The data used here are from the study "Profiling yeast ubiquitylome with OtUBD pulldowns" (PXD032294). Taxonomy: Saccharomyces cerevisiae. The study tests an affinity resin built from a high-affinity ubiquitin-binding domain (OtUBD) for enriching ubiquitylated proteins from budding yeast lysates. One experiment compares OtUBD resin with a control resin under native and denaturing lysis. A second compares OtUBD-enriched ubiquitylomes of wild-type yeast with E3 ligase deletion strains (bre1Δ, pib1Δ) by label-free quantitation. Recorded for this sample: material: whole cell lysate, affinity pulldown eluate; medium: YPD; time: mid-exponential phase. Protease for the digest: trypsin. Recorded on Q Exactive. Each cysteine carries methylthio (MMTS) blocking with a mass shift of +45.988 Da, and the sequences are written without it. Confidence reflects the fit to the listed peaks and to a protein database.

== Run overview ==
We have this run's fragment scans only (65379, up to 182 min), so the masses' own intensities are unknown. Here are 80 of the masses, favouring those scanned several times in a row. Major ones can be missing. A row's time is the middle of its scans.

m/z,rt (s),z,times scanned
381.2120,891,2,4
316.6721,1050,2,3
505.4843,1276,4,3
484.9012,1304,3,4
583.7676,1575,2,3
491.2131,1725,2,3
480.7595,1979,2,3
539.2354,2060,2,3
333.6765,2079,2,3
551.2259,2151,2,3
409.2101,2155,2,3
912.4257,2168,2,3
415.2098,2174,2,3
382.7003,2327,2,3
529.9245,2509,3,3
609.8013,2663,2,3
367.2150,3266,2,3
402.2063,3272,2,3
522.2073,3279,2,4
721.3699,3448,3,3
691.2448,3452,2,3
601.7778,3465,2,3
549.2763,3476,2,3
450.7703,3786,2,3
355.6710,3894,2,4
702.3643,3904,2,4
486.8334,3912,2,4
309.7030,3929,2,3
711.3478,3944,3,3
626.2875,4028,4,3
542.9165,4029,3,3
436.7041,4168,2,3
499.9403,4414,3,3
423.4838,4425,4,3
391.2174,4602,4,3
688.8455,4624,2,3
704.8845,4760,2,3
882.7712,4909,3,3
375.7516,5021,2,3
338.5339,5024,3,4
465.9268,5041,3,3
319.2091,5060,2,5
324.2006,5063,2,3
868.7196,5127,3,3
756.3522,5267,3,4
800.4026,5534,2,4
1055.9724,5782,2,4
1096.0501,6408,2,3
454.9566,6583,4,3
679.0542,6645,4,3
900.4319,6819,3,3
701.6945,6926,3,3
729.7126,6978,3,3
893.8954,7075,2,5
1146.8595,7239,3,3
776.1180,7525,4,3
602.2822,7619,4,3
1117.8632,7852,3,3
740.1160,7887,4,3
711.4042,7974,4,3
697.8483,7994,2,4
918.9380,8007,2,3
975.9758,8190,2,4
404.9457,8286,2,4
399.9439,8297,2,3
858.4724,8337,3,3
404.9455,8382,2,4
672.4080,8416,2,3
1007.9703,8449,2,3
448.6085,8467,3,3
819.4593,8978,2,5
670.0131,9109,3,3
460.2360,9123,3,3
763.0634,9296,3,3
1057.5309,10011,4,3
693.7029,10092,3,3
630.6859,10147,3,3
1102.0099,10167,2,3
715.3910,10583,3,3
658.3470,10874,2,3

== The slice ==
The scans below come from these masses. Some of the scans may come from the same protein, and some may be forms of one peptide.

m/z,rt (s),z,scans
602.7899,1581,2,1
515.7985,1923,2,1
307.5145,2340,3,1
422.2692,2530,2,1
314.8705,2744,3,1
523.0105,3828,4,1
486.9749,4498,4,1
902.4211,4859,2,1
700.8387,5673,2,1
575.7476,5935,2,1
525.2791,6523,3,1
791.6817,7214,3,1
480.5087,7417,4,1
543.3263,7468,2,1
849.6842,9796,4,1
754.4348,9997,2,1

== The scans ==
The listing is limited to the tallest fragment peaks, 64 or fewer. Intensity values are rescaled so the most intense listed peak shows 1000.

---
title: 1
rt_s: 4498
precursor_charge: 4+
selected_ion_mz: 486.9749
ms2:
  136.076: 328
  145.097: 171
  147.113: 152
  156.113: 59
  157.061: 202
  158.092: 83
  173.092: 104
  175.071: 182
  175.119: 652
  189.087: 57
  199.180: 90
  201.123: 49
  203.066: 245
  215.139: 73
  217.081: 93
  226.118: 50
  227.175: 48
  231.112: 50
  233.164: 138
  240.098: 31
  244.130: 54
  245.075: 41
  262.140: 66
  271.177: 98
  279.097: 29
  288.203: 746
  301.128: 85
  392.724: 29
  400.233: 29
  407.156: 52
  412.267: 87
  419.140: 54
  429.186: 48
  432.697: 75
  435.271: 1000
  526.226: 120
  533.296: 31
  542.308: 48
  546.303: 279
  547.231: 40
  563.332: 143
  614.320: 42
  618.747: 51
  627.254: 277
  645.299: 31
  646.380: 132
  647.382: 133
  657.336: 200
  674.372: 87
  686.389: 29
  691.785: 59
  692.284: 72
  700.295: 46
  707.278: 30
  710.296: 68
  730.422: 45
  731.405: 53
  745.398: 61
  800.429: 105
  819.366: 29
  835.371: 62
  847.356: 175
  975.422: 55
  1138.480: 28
Best hit: SDTDKYHQYDEQFIR (99%)
From: tRNA threonylcarbamoyladenosine dehydratase 2 (TCD2, P36101)
What each peak is: 136.076 (immonium Y) | 158.092 (y1-NH3) | 175.071 (a2) | 175.119 (y1) | 189.087 (internal DT-CO) | 203.066 (b2) | 217.081 (internal DT) | 244.130 (internal DK) | 245.075 (internal DE) | 271.177 (y2-NH3) | 279.097 (internal YD) | 288.203 (y2) | 301.128 (internal YH) | 407.156 (internal QYD) | 419.140 (b4) | 429.186 (internal YHQ) | 435.271 (y3) | 546.303 (y4-NH3) | 547.231 (b5) | 563.332 (y4) | 618.747 (b10-NH3^2) | 627.254 (b10^2) | 691.785 (b11^2) | 692.284 (b6-H2O) | 710.296 (b6) | 819.366 (a7) | 847.356 (b7) | 975.422 (b8) | 1138.480 (b9)

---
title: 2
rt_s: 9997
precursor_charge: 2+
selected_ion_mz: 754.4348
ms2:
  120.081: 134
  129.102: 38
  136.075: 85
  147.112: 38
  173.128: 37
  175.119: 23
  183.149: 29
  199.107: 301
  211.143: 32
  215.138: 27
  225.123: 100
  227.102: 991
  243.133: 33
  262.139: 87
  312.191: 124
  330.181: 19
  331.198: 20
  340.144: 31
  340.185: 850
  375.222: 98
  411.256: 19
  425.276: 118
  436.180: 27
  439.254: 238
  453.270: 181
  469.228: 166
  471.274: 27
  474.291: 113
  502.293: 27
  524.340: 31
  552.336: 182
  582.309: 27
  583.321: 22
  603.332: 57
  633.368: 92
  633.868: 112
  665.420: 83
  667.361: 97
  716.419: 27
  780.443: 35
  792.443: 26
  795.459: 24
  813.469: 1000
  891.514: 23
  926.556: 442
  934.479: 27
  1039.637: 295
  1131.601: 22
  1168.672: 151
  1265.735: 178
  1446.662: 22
Best hit: (+42.01)-SLPEILPLEVIDK (99%)
From: LSM complex subunit LSM5 (LSM5, P40089)
What each peak is: 129.102 (y1-H2O) | 147.112 (y1) | 183.149 (internal LP-CO) | 199.107 (internal PE-CO) | 211.143 (internal LP) | 215.138 (a2) | 225.123 (b2-H2O) | 227.102 (internal PE) | 243.133 (b2) | 262.139 (y2) | 312.191 (a3) | 340.185 (b3) | 375.222 (y3) | 439.254 (internal PLEV) | 453.270 (internal LPEI) | 469.228 (b4) | 474.291 (y4) | 552.336 (internal PLEVI) | 582.309 (b5) | 603.332 (y5) | 633.368 (y11^2) | 633.868 (y11^2 13C) | 667.361 (internal PLEVID) | 716.419 (y6) | 792.443 (b7) | 795.459 (y7-H2O) | 813.469 (y7) | 926.556 (y8) | 1039.637 (y9) | 1168.672 (y10) | 1265.735 (y11)

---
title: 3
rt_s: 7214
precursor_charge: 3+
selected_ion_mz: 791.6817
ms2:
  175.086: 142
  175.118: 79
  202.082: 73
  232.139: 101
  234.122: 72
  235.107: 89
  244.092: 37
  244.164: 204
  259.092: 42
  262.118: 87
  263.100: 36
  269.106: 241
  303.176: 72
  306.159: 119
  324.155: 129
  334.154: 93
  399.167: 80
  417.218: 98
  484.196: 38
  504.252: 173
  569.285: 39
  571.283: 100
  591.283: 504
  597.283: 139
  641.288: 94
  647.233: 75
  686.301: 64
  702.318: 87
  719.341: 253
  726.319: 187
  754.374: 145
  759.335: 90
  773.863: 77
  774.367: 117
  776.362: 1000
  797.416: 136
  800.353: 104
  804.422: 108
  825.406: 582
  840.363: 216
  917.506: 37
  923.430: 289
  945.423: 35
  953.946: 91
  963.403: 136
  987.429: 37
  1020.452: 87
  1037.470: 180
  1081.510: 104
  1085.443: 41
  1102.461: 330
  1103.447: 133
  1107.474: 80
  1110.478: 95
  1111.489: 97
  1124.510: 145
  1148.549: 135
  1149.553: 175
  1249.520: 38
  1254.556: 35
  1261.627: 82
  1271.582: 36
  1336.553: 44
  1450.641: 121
Best hit: MHSQLENFDFSNFGQSSNAGR (99%)
From: AP-3 complex subunit delta (APL5, Q08951)
What each peak is: 175.118 (y1) | 202.082 (internal SN) | 232.139 (y2) | 234.122 (internal NF-CO) | 235.107 (internal FS) | 244.092 (internal EN) | 262.118 (internal NF) | 263.100 (internal FD) | 269.106 (b2) | 303.176 (y3) | 417.218 (y4) | 484.196 (b4) | 504.252 (y5) | 569.285 (a5) | 591.283 (y6) | 597.283 (b5) | 702.318 (y7-NH3) | 719.341 (y7) | 726.319 (b6) | 759.335 (y8-NH3) | 776.362 (y8) | 840.363 (b7) | 923.430 (y9) | 945.423 (y17^2) | 987.429 (b8) | 1020.452 (y10-NH3) | 1037.470 (y10) | 1085.443 (b9-NH3) | 1102.461 (b9) | 1107.474 (y11-NH3) | 1124.510 (y11) | 1249.520 (b10) | 1254.556 (y12-NH3) | 1271.582 (y12) | 1336.553 (b11)

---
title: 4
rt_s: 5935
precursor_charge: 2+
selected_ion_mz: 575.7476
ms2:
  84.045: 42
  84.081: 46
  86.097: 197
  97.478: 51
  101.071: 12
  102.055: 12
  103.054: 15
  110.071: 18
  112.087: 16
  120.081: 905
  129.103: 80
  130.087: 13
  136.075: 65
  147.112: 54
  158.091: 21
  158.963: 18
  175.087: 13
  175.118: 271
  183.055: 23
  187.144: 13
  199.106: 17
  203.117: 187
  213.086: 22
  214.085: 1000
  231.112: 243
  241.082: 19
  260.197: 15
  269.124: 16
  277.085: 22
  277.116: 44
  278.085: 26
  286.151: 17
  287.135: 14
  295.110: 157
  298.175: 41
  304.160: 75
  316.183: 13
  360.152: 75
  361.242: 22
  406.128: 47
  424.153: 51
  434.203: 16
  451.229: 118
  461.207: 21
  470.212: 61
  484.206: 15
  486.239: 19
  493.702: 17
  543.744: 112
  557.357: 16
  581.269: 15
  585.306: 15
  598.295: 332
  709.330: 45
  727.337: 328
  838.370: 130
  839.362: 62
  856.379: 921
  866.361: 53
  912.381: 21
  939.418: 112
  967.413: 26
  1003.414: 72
Best hit: FM(+15.99)EEFFER (99%)
From: Phenylalanine--tRNA ligase alpha subunit (FRS2, P15625)
What each peak is: 84.045 (immonium E-H2O) | 102.055 (immonium E) | 112.087 (immonium R-NH3) | 120.081 (immonium F) | 158.091 (y1-NH3) | 175.118 (y1) | 231.112 (b2-CH4SO) | 277.085 (internal M(+15.99)E) | 277.116 (internal EF) | 286.151 (y2-H2O) | 287.135 (y2-NH3) | 295.110 (b2) | 304.160 (y2) | 360.152 (b3-CH4SO) | 406.128 (internal M(+15.99)EE) | 424.153 (b3) | 434.203 (y3-NH3) | 451.229 (y3) | 493.702 (y7-NH3^2) | 543.744 (precursor-CH4SO^2) | 581.269 (y4-NH3) | 598.295 (y4) | 709.330 (y5-H2O) | 727.337 (y5) | 838.370 (y6-H2O) | 856.379 (y6) | 939.418 (y7-CH4SO) | 1003.414 (y7)

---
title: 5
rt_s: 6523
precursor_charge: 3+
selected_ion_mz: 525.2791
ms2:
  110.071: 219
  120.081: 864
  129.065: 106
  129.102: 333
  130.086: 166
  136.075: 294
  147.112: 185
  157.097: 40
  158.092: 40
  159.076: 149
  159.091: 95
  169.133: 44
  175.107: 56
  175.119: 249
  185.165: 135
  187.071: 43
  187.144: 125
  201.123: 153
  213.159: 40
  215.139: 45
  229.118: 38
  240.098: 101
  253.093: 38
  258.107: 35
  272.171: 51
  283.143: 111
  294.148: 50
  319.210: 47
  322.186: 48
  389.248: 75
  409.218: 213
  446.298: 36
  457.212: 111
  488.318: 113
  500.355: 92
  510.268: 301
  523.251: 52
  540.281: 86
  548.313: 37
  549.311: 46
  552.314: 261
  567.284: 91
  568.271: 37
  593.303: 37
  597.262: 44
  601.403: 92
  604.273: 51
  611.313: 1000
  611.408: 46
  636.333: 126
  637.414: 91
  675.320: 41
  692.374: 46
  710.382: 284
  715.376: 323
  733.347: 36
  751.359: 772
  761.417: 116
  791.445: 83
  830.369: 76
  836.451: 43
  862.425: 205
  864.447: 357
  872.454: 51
Best hit: KGYSSIDIVTTSFR (99%)
From: Replication factor C subunit 4 (RFC4, P40339)
What each peak is: 120.081 (immonium F) | 136.075 (immonium Y) | 158.092 (y1-NH3) | 175.119 (y1) | 185.165 (internal IV-CO) | 201.123 (internal SI) | 213.159 (internal IV) | 229.118 (internal ID) | 322.186 (y2) | 409.218 (y3) | 510.268 (y4) | 523.251 (b5) | 593.303 (y5-H2O) | 611.313 (y5) | 636.333 (b6) | 692.374 (y6-H2O) | 710.382 (y6) | 733.347 (b7-H2O) | 751.359 (b7) | 836.451 (a8) | 864.447 (b8)
Probable second peptide in the scan: TTDHLFDAAFYM(+15.99)K/3 at m/z 525.91, with 147.112 (y1) | 294.148 (y2) | 457.212 (y3) | 568.271 (b5) | 675.320 (y5) | 830.369 (b7)

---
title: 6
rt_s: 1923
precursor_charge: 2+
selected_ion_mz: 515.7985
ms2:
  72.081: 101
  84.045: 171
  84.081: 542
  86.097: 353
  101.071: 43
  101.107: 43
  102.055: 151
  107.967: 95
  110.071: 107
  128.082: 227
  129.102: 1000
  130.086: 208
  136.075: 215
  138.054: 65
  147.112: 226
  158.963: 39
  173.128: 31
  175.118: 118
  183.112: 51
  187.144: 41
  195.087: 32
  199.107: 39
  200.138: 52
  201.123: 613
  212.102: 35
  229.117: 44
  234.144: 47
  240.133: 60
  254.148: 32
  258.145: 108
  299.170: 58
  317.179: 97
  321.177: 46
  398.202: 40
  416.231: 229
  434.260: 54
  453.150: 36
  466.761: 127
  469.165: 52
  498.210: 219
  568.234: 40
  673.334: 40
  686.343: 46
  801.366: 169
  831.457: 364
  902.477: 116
Best hit: KAPNSVISSK (99%)
From: High glucose sensor RGT2 (RGT2, Q12300)
What each peak is: 72.081 (immonium V) | 84.081 (immonium K-NH3) | 86.097 (immonium L/I) | 101.107 (a1) | 129.102 (y1-H2O) | 130.086 (y1-NH3) | 147.112 (y1) | 183.112 (b2-NH3) | 200.138 (b2) | 234.144 (y2) | 299.170 (b6^2) | 321.177 (y3) | 398.202 (internal PNSV) | 416.231 (y8^2) | 434.260 (y4) | 831.457 (y8)

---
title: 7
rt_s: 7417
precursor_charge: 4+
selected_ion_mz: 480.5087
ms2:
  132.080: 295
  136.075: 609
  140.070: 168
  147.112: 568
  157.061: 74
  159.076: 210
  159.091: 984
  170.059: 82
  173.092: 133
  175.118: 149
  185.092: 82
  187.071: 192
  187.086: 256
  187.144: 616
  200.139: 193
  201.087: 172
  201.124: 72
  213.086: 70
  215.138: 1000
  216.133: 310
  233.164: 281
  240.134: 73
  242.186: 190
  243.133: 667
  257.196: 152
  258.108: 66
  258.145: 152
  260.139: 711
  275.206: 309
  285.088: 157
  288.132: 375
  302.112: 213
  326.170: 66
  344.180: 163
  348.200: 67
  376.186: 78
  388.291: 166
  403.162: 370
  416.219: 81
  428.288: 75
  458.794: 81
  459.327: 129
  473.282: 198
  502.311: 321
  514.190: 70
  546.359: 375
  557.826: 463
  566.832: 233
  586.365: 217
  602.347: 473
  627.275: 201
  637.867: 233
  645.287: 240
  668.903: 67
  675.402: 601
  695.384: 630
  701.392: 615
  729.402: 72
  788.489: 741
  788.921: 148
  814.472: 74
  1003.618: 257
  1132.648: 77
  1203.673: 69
Best hit: IETWDAAESKLESALKK (99%)
From: Threonine--tRNA ligase, cytoplasmic (THS1, P04801)
What each peak is: 147.112 (y1) | 159.076 (internal SA) | 159.091 (immonium W) | 173.092 (internal AE-CO) | 187.071 (internal DA) | 201.087 (internal AE) | 215.138 (a2) | 216.133 (internal SK) | 242.186 (internal KL) | 243.133 (b2) | 257.196 (y2-H2O) | 258.108 (internal DAA) | 260.139 (internal TW-CO) | 275.206 (y2) | 288.132 (internal TW) | 302.112 (internal WD) | 326.170 (b3-H2O) | 344.180 (b3) | 388.291 (y3) | 403.162 (internal TWD) | 458.794 (y8^2) | 459.327 (y4) | 502.311 (y9^2) | 546.359 (y5) | 557.826 (y10-H2O^2) | 566.832 (y10^2) | 602.347 (y11^2) | 627.275 (b5-H2O) | 637.867 (y12^2) | 645.287 (b5) | 675.402 (y6) | 695.384 (y13^2) | 788.489 (y7) | 1003.618 (y9) | 1132.648 (y10)

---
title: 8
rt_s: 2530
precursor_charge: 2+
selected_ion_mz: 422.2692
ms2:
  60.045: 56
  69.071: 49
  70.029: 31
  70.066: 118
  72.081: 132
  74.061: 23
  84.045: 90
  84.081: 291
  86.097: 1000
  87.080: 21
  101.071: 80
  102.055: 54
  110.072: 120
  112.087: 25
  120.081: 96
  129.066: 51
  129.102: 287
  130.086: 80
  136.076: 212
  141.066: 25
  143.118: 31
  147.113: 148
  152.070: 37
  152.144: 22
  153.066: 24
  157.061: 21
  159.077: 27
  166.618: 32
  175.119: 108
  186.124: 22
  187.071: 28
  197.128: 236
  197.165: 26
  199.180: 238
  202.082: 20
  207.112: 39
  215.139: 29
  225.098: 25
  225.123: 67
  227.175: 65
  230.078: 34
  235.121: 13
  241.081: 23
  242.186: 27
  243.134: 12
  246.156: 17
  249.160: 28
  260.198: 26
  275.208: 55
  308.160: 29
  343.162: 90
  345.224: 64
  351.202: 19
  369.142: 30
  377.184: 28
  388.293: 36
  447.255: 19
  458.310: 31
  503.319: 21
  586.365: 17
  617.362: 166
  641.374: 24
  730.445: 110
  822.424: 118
Best hit: ILNDLKK (95%)
From: Phenylalanine--tRNA ligase alpha subunit (FRS2, P15625) (or a close relative)
What each peak is: 84.081 (immonium K-NH3) | 86.097 (immonium L/I) | 129.102 (y1-H2O) | 130.086 (y1-NH3) | 147.113 (y1) | 199.180 (a2) | 227.175 (b2) | 275.208 (y2) | 343.162 (internal LND) | 388.293 (y3) | 503.319 (y4) | 617.362 (y5) | 730.445 (y6)

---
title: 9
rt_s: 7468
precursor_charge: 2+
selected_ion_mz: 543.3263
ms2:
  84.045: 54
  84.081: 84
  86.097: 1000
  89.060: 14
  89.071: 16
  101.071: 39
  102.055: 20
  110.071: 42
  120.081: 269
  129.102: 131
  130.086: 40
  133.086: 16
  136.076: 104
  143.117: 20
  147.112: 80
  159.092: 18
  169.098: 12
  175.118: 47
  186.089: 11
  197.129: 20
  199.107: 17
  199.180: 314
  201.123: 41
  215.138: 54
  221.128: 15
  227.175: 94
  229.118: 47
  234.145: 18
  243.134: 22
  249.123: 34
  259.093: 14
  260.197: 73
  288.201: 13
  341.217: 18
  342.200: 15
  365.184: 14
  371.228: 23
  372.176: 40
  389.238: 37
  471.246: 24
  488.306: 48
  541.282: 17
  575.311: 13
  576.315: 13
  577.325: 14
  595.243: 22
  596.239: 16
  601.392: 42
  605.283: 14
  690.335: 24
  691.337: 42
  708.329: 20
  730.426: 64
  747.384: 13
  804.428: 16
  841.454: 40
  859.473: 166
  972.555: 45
Best hit: LLEELVEIK (99%)
From: High glucose sensor RGT2 (RGT2, Q12300) (or a close relative)
What each peak is: 84.045 (immonium E-H2O) | 84.081 (immonium K-NH3) | 86.097 (immonium L/I) | 102.055 (immonium E) | 129.102 (y1-H2O) | 130.086 (y1-NH3) | 147.112 (y1) | 199.180 (a2) | 201.123 (internal VE-CO) | 215.138 (internal LE-CO) | 227.175 (b2) | 229.118 (internal VE) | 243.134 (internal LE) | 259.093 (internal EE) | 260.197 (y2) | 342.200 (internal ELV) | 371.228 (y3-H2O) | 372.176 (internal LEE) | 389.238 (y3) | 471.246 (internal EELV) | 488.306 (y4) | 601.392 (y5) | 730.426 (y6) | 841.454 (y7-H2O) | 859.473 (y7) | 972.555 (y8)
Probable second peptide in the scan: DHGDGILLIDSEIAR/3 at m/z 541.95, with 175.118 (y1) | 575.311 (y5) | 595.243 (b6) | 690.335 (y6) | 708.329 (b7)

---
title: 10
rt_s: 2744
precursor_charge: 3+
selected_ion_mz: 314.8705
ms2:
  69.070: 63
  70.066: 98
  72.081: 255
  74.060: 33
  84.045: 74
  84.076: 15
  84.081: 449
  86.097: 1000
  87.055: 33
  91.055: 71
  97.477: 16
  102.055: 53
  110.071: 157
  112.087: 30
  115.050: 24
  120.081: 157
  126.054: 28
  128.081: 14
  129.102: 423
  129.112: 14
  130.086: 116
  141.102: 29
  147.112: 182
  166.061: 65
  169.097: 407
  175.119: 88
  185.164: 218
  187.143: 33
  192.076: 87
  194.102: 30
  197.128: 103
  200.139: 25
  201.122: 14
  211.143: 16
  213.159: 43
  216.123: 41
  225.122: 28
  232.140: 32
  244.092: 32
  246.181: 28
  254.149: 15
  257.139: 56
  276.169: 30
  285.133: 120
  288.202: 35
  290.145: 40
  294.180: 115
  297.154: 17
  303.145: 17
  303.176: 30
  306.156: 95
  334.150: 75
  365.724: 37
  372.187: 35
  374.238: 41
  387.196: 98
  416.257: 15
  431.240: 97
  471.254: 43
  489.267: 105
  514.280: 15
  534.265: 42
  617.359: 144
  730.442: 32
Best hit: IVLKDGAVK (99%)
From: Threonine--tRNA ligase, cytoplasmic (THS1, P04801)
What each peak is: 72.081 (immonium V) | 74.060 (y1^2) | 84.081 (immonium K-NH3) | 86.097 (immonium L/I) | 129.102 (y1-H2O) | 130.086 (y1-NH3) | 147.112 (y1) | 185.164 (a2) | 213.159 (b2) | 244.092 (internal DGA) | 246.181 (y2) | 365.724 (y7^2) | 372.187 (internal KDGA) | 374.238 (y4) | 471.254 (y5-H2O) | 489.267 (y5) | 617.359 (y6) | 730.442 (y7)

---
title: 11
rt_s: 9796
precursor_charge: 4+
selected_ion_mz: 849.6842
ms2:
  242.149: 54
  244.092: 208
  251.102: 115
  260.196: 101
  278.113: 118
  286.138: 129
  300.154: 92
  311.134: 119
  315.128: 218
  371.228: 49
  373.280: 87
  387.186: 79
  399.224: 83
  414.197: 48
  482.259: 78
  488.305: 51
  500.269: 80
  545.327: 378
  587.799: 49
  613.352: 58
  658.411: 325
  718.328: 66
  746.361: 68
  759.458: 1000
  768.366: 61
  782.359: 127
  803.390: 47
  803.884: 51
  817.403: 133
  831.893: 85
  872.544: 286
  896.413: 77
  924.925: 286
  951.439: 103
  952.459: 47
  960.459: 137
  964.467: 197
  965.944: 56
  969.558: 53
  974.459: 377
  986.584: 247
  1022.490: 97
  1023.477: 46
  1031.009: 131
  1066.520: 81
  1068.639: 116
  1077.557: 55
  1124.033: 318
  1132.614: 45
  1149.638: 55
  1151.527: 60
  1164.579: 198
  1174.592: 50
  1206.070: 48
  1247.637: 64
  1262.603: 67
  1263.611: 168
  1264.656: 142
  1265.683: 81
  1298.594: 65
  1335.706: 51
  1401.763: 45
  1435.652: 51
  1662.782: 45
Best hit: NEAVDATHLAEFHQVEGVLADYNITLGDLIK (99%)
From: Phenylalanine--tRNA ligase alpha subunit (FRS2, P15625)
What each peak is: 244.092 (b2) | 260.196 (y2) | 278.113 (internal YN) | 286.138 (internal AVD) | 300.154 (internal EAV) | 315.128 (b3) | 371.228 (y7-H2O^2) | 373.280 (y3) | 387.186 (internal VDAT) | 399.224 (internal EGVL) | 414.197 (b4) | 488.305 (y4) | 545.327 (y5) | 658.411 (y6) | 718.328 (b13^2) | 759.458 (y7) | 782.359 (b14^2) | 831.893 (b15^2) | 872.544 (y8) | 896.413 (b16^2) | 924.925 (b17^2) | 965.944 (b18-NH3^2) | 969.558 (y9-NH3) | 974.459 (b18^2) | 986.584 (y9) | 1022.490 (b10) | 1031.009 (b19^2) | 1066.520 (b20^2) | 1124.033 (b21^2) | 1132.614 (y10-NH3) | 1149.638 (y10) | 1151.527 (b11) | 1247.637 (y11-NH3) | 1298.594 (b12) | 1335.706 (y12) | 1435.652 (b13) | 1662.782 (b15)

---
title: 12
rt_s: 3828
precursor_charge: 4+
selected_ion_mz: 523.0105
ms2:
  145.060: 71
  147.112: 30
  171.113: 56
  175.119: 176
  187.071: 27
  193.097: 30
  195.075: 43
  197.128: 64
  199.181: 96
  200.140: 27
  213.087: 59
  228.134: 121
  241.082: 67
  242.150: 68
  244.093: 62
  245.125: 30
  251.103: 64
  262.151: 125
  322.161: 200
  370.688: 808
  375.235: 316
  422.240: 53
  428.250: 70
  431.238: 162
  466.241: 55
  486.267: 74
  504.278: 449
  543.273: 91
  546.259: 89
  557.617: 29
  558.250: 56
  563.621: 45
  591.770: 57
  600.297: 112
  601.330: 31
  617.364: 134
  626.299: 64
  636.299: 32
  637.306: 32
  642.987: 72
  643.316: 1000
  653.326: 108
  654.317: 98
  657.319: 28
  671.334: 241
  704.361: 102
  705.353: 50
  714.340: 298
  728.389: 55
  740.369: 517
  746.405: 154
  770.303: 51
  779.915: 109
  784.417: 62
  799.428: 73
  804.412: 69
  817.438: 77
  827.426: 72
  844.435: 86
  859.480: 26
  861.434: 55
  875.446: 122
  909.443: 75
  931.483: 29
Best hit: GSQEEGNLRKEDELELSR (99%)
From: AP-3 complex subunit delta (APL5, Q08951)
What each peak is: 145.060 (b2) | 175.119 (y1) | 245.125 (a3) | 262.151 (y2) | 375.235 (y3) | 486.267 (y4-H2O) | 504.278 (y4) | 617.364 (y5) | 728.389 (y6-H2O) | 746.405 (y6) | 779.915 (y13^2) | 844.435 (y14^2) | 861.434 (y7)

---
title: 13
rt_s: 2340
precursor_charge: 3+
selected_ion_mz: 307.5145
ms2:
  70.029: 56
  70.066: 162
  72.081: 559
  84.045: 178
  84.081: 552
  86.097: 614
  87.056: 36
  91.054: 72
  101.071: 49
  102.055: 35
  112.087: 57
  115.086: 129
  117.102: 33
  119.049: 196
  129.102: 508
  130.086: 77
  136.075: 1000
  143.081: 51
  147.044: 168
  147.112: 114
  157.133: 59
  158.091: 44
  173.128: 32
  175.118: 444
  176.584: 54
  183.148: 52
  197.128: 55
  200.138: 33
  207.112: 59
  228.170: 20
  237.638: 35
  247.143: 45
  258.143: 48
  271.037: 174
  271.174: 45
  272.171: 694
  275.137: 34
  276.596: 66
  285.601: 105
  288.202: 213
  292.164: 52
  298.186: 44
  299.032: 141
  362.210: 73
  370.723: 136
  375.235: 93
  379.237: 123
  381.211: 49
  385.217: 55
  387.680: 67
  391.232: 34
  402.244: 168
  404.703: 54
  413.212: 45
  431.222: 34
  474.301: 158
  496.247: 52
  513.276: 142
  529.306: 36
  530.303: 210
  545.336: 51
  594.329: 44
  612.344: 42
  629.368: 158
Best hit: YKVQNIR (99%)
From: Phenylalanine--tRNA ligase alpha subunit (FRS2, P15625)
What each peak is: 72.081 (immonium V) | 84.045 (immonium Q-NH3) | 84.081 (immonium K-NH3) | 86.097 (immonium L/I) | 87.056 (immonium N) | 101.071 (immonium Q) | 112.087 (immonium R-NH3) | 136.075 (immonium Y) | 158.091 (y1-NH3) | 175.118 (y1) | 228.170 (internal KV) | 271.174 (y2-NH3) | 275.137 (b2-NH3) | 288.202 (y2) | 292.164 (b2) | 370.723 (y6-NH3^2) | 379.237 (y6^2) | 385.217 (y3-NH3) | 391.232 (b3) | 402.244 (y3) | 513.276 (y4-NH3) | 530.303 (y4) | 612.344 (y5-NH3) | 629.368 (y5)

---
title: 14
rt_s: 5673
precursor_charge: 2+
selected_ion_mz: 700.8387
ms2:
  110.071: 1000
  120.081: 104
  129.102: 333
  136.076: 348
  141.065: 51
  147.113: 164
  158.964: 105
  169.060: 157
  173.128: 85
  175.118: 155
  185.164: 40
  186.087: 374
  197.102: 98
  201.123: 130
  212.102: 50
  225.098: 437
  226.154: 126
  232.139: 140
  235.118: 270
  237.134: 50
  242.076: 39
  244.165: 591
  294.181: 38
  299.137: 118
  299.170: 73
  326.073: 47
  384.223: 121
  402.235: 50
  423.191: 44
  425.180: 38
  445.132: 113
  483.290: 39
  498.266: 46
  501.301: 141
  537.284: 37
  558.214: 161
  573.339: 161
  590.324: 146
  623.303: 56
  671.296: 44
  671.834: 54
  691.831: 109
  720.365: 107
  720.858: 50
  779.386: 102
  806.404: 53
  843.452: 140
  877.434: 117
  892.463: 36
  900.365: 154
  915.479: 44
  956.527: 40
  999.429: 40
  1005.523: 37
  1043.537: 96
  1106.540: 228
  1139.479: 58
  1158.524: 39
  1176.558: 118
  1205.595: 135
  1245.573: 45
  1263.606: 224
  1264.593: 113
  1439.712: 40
Best hit: HSCAILNDVGTPK (99%)
From: tRNA threonylcarbamoyladenosine dehydratase 2 (TCD2, P36101)
What each peak is: 110.071 (immonium H) | 129.102 (y1-H2O) | 147.113 (y1) | 197.102 (a2) | 225.098 (b2) | 226.154 (y2-H2O) | 244.165 (y2) | 384.223 (y4-H2O) | 402.235 (y4) | 445.132 (b4) | 483.290 (y5-H2O) | 501.301 (y5) | 558.214 (b5) | 623.303 (y12-H2O^2) | 671.296 (b6) | 691.831 (precursor-H2O^2) | 843.452 (y8) | 900.365 (b8) | 956.527 (y9) | 999.429 (b9) | 1139.479 (b11-H2O) | 1176.558 (y11) | 1263.606 (y12)

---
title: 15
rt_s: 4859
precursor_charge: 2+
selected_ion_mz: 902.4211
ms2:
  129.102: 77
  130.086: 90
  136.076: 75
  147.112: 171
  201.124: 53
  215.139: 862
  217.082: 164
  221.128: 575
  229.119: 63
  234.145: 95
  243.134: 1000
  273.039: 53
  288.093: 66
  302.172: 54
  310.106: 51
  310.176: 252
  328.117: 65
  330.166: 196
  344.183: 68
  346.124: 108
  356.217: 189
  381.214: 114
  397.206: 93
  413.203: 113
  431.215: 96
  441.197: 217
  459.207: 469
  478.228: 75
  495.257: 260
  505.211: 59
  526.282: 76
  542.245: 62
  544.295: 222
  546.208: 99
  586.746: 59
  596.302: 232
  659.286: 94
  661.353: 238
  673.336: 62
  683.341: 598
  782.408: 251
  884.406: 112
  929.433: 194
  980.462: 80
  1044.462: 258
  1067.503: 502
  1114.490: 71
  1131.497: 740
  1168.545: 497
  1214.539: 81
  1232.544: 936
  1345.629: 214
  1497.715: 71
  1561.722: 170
Best hit: LETDLTSDM(+15.99)VSTNAYK (99%)
From: Phenylalanine--tRNA ligase alpha subunit (FRS2, P15625)
What each peak is: 129.102 (y1-H2O) | 130.086 (y1-NH3) | 136.076 (immonium Y) | 147.112 (y1) | 201.124 (internal DL-CO) | 215.139 (a2) | 217.082 (internal TD) | 229.119 (internal DL) | 243.134 (b2) | 302.172 (internal LTS) | 310.176 (y2) | 330.166 (internal TDL) | 344.183 (b3) | 346.124 (internal ETD) | 381.214 (y3) | 431.215 (a4) | 441.197 (b4-H2O) | 459.207 (b4) | 478.228 (y4-NH3) | 495.257 (y4) | 596.302 (y5) | 673.336 (b6) | 683.341 (y6) | 782.408 (y7) | 929.433 (y8) | 980.462 (y9-CH4SO) | 1044.462 (y9) | 1067.503 (y10-CH4SO) | 1131.497 (y10) | 1168.545 (y11-CH4SO) | 1214.539 (y11-H2O) | 1232.544 (y11) | 1345.629 (y12) | 1497.715 (y14-CH4SO) | 1561.722 (y14)

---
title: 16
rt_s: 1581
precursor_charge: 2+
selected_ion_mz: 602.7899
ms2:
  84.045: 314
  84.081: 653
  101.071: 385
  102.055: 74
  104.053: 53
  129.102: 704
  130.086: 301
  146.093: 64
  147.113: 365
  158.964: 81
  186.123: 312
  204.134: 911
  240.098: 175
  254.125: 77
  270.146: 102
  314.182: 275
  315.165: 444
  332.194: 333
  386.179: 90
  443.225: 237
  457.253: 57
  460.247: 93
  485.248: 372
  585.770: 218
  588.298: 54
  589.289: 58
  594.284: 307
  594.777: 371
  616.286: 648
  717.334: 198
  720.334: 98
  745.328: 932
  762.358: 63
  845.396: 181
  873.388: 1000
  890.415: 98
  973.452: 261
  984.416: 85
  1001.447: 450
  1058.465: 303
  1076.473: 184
Best hit: NRDVMEQQGK (99%)
From: Threonine--tRNA ligase, cytoplasmic (THS1, P04801)
What each peak is: 84.045 (immonium E-H2O) | 84.081 (immonium K-NH3) | 101.071 (immonium Q) | 102.055 (immonium E) | 104.053 (immonium M) | 129.102 (y1-H2O) | 130.086 (y1-NH3) | 147.113 (y1) | 186.123 (y2-H2O) | 204.134 (y2) | 254.125 (b2-NH3) | 314.182 (y3-H2O) | 315.165 (y3-NH3) | 332.194 (y3) | 386.179 (b3) | 443.225 (y4-NH3) | 457.253 (a4) | 460.247 (y4) | 485.248 (b4) | 589.289 (y5) | 594.284 (precursor-NH3^2) | 616.286 (b5) | 717.334 (a6) | 720.334 (y6) | 745.328 (b6) | 845.396 (a7) | 873.388 (b7) | 973.452 (a8) | 984.416 (b8-NH3) | 1001.447 (b8) | 1058.465 (b9)

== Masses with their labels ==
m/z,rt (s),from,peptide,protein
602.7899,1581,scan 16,NRDVMEQQGK,THS1
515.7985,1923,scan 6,KAPNSVISSK,RGT2
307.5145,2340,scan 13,YKVQNIR,FRS2
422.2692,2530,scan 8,ILNDLKK,FRS2 (or a close relative)
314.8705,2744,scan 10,IVLKDGAVK,THS1
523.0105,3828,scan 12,GSQEEGNLRKEDELELSR,APL5
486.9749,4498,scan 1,SDTDKYHQYDEQFIR,TCD2
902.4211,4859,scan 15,LETDLTSDM(+15.99)VSTNAYK,FRS2
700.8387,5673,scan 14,HSCAILNDVGTPK,TCD2
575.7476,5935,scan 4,FM(+15.99)EEFFER,FRS2
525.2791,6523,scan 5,KGYSSIDIVTTSFR,RFC4
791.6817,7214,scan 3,MHSQLENFDFSNFGQSSNAGR,APL5
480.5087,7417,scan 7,IETWDAAESKLESALKK,THS1
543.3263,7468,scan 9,LLEELVEIK,RGT2 (or a close relative)
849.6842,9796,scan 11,NEAVDATHLAEFHQVEGVLADYNITLGDLIK,FRS2
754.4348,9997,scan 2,(+42.01)-SLPEILPLEVIDK,LSM5

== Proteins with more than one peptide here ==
- Scans 1 and 14: 2 peptides of tRNA threonylcarbamoyladenosine dehydratase 2 (TCD2, P36101). These scans cover residues 52-66 and 129-141 of its 447 residues.
- Scans 3 and 12: 2 peptides of AP-3 complex subunit delta (APL5, Q08951). These scans cover residues 835-873 of its 932 residues.
- Scans 4, 8, 11, 13 and 15: 5 peptides of Phenylalanine--tRNA ligase alpha subunit (FRS2, P15625). These scans cover residues 158-164, 191-206, 361-399 and 471-477 of its 503 residues. 1 of the peptides could also come from a close relative.
- Scans 6 and 9: 2 peptides of High glucose sensor RGT2 (RGT2, Q12300). These scans cover residues 319-327 and 561-570 of its 763 residues. 1 of the peptides could also come from a close relative.
- Scans 7, 10 and 16: 3 peptides of Threonine--tRNA ligase, cytoplasmic (THS1, P04801). These scans cover residues 77-85, 516-532 and 698-707 of its 734 residues.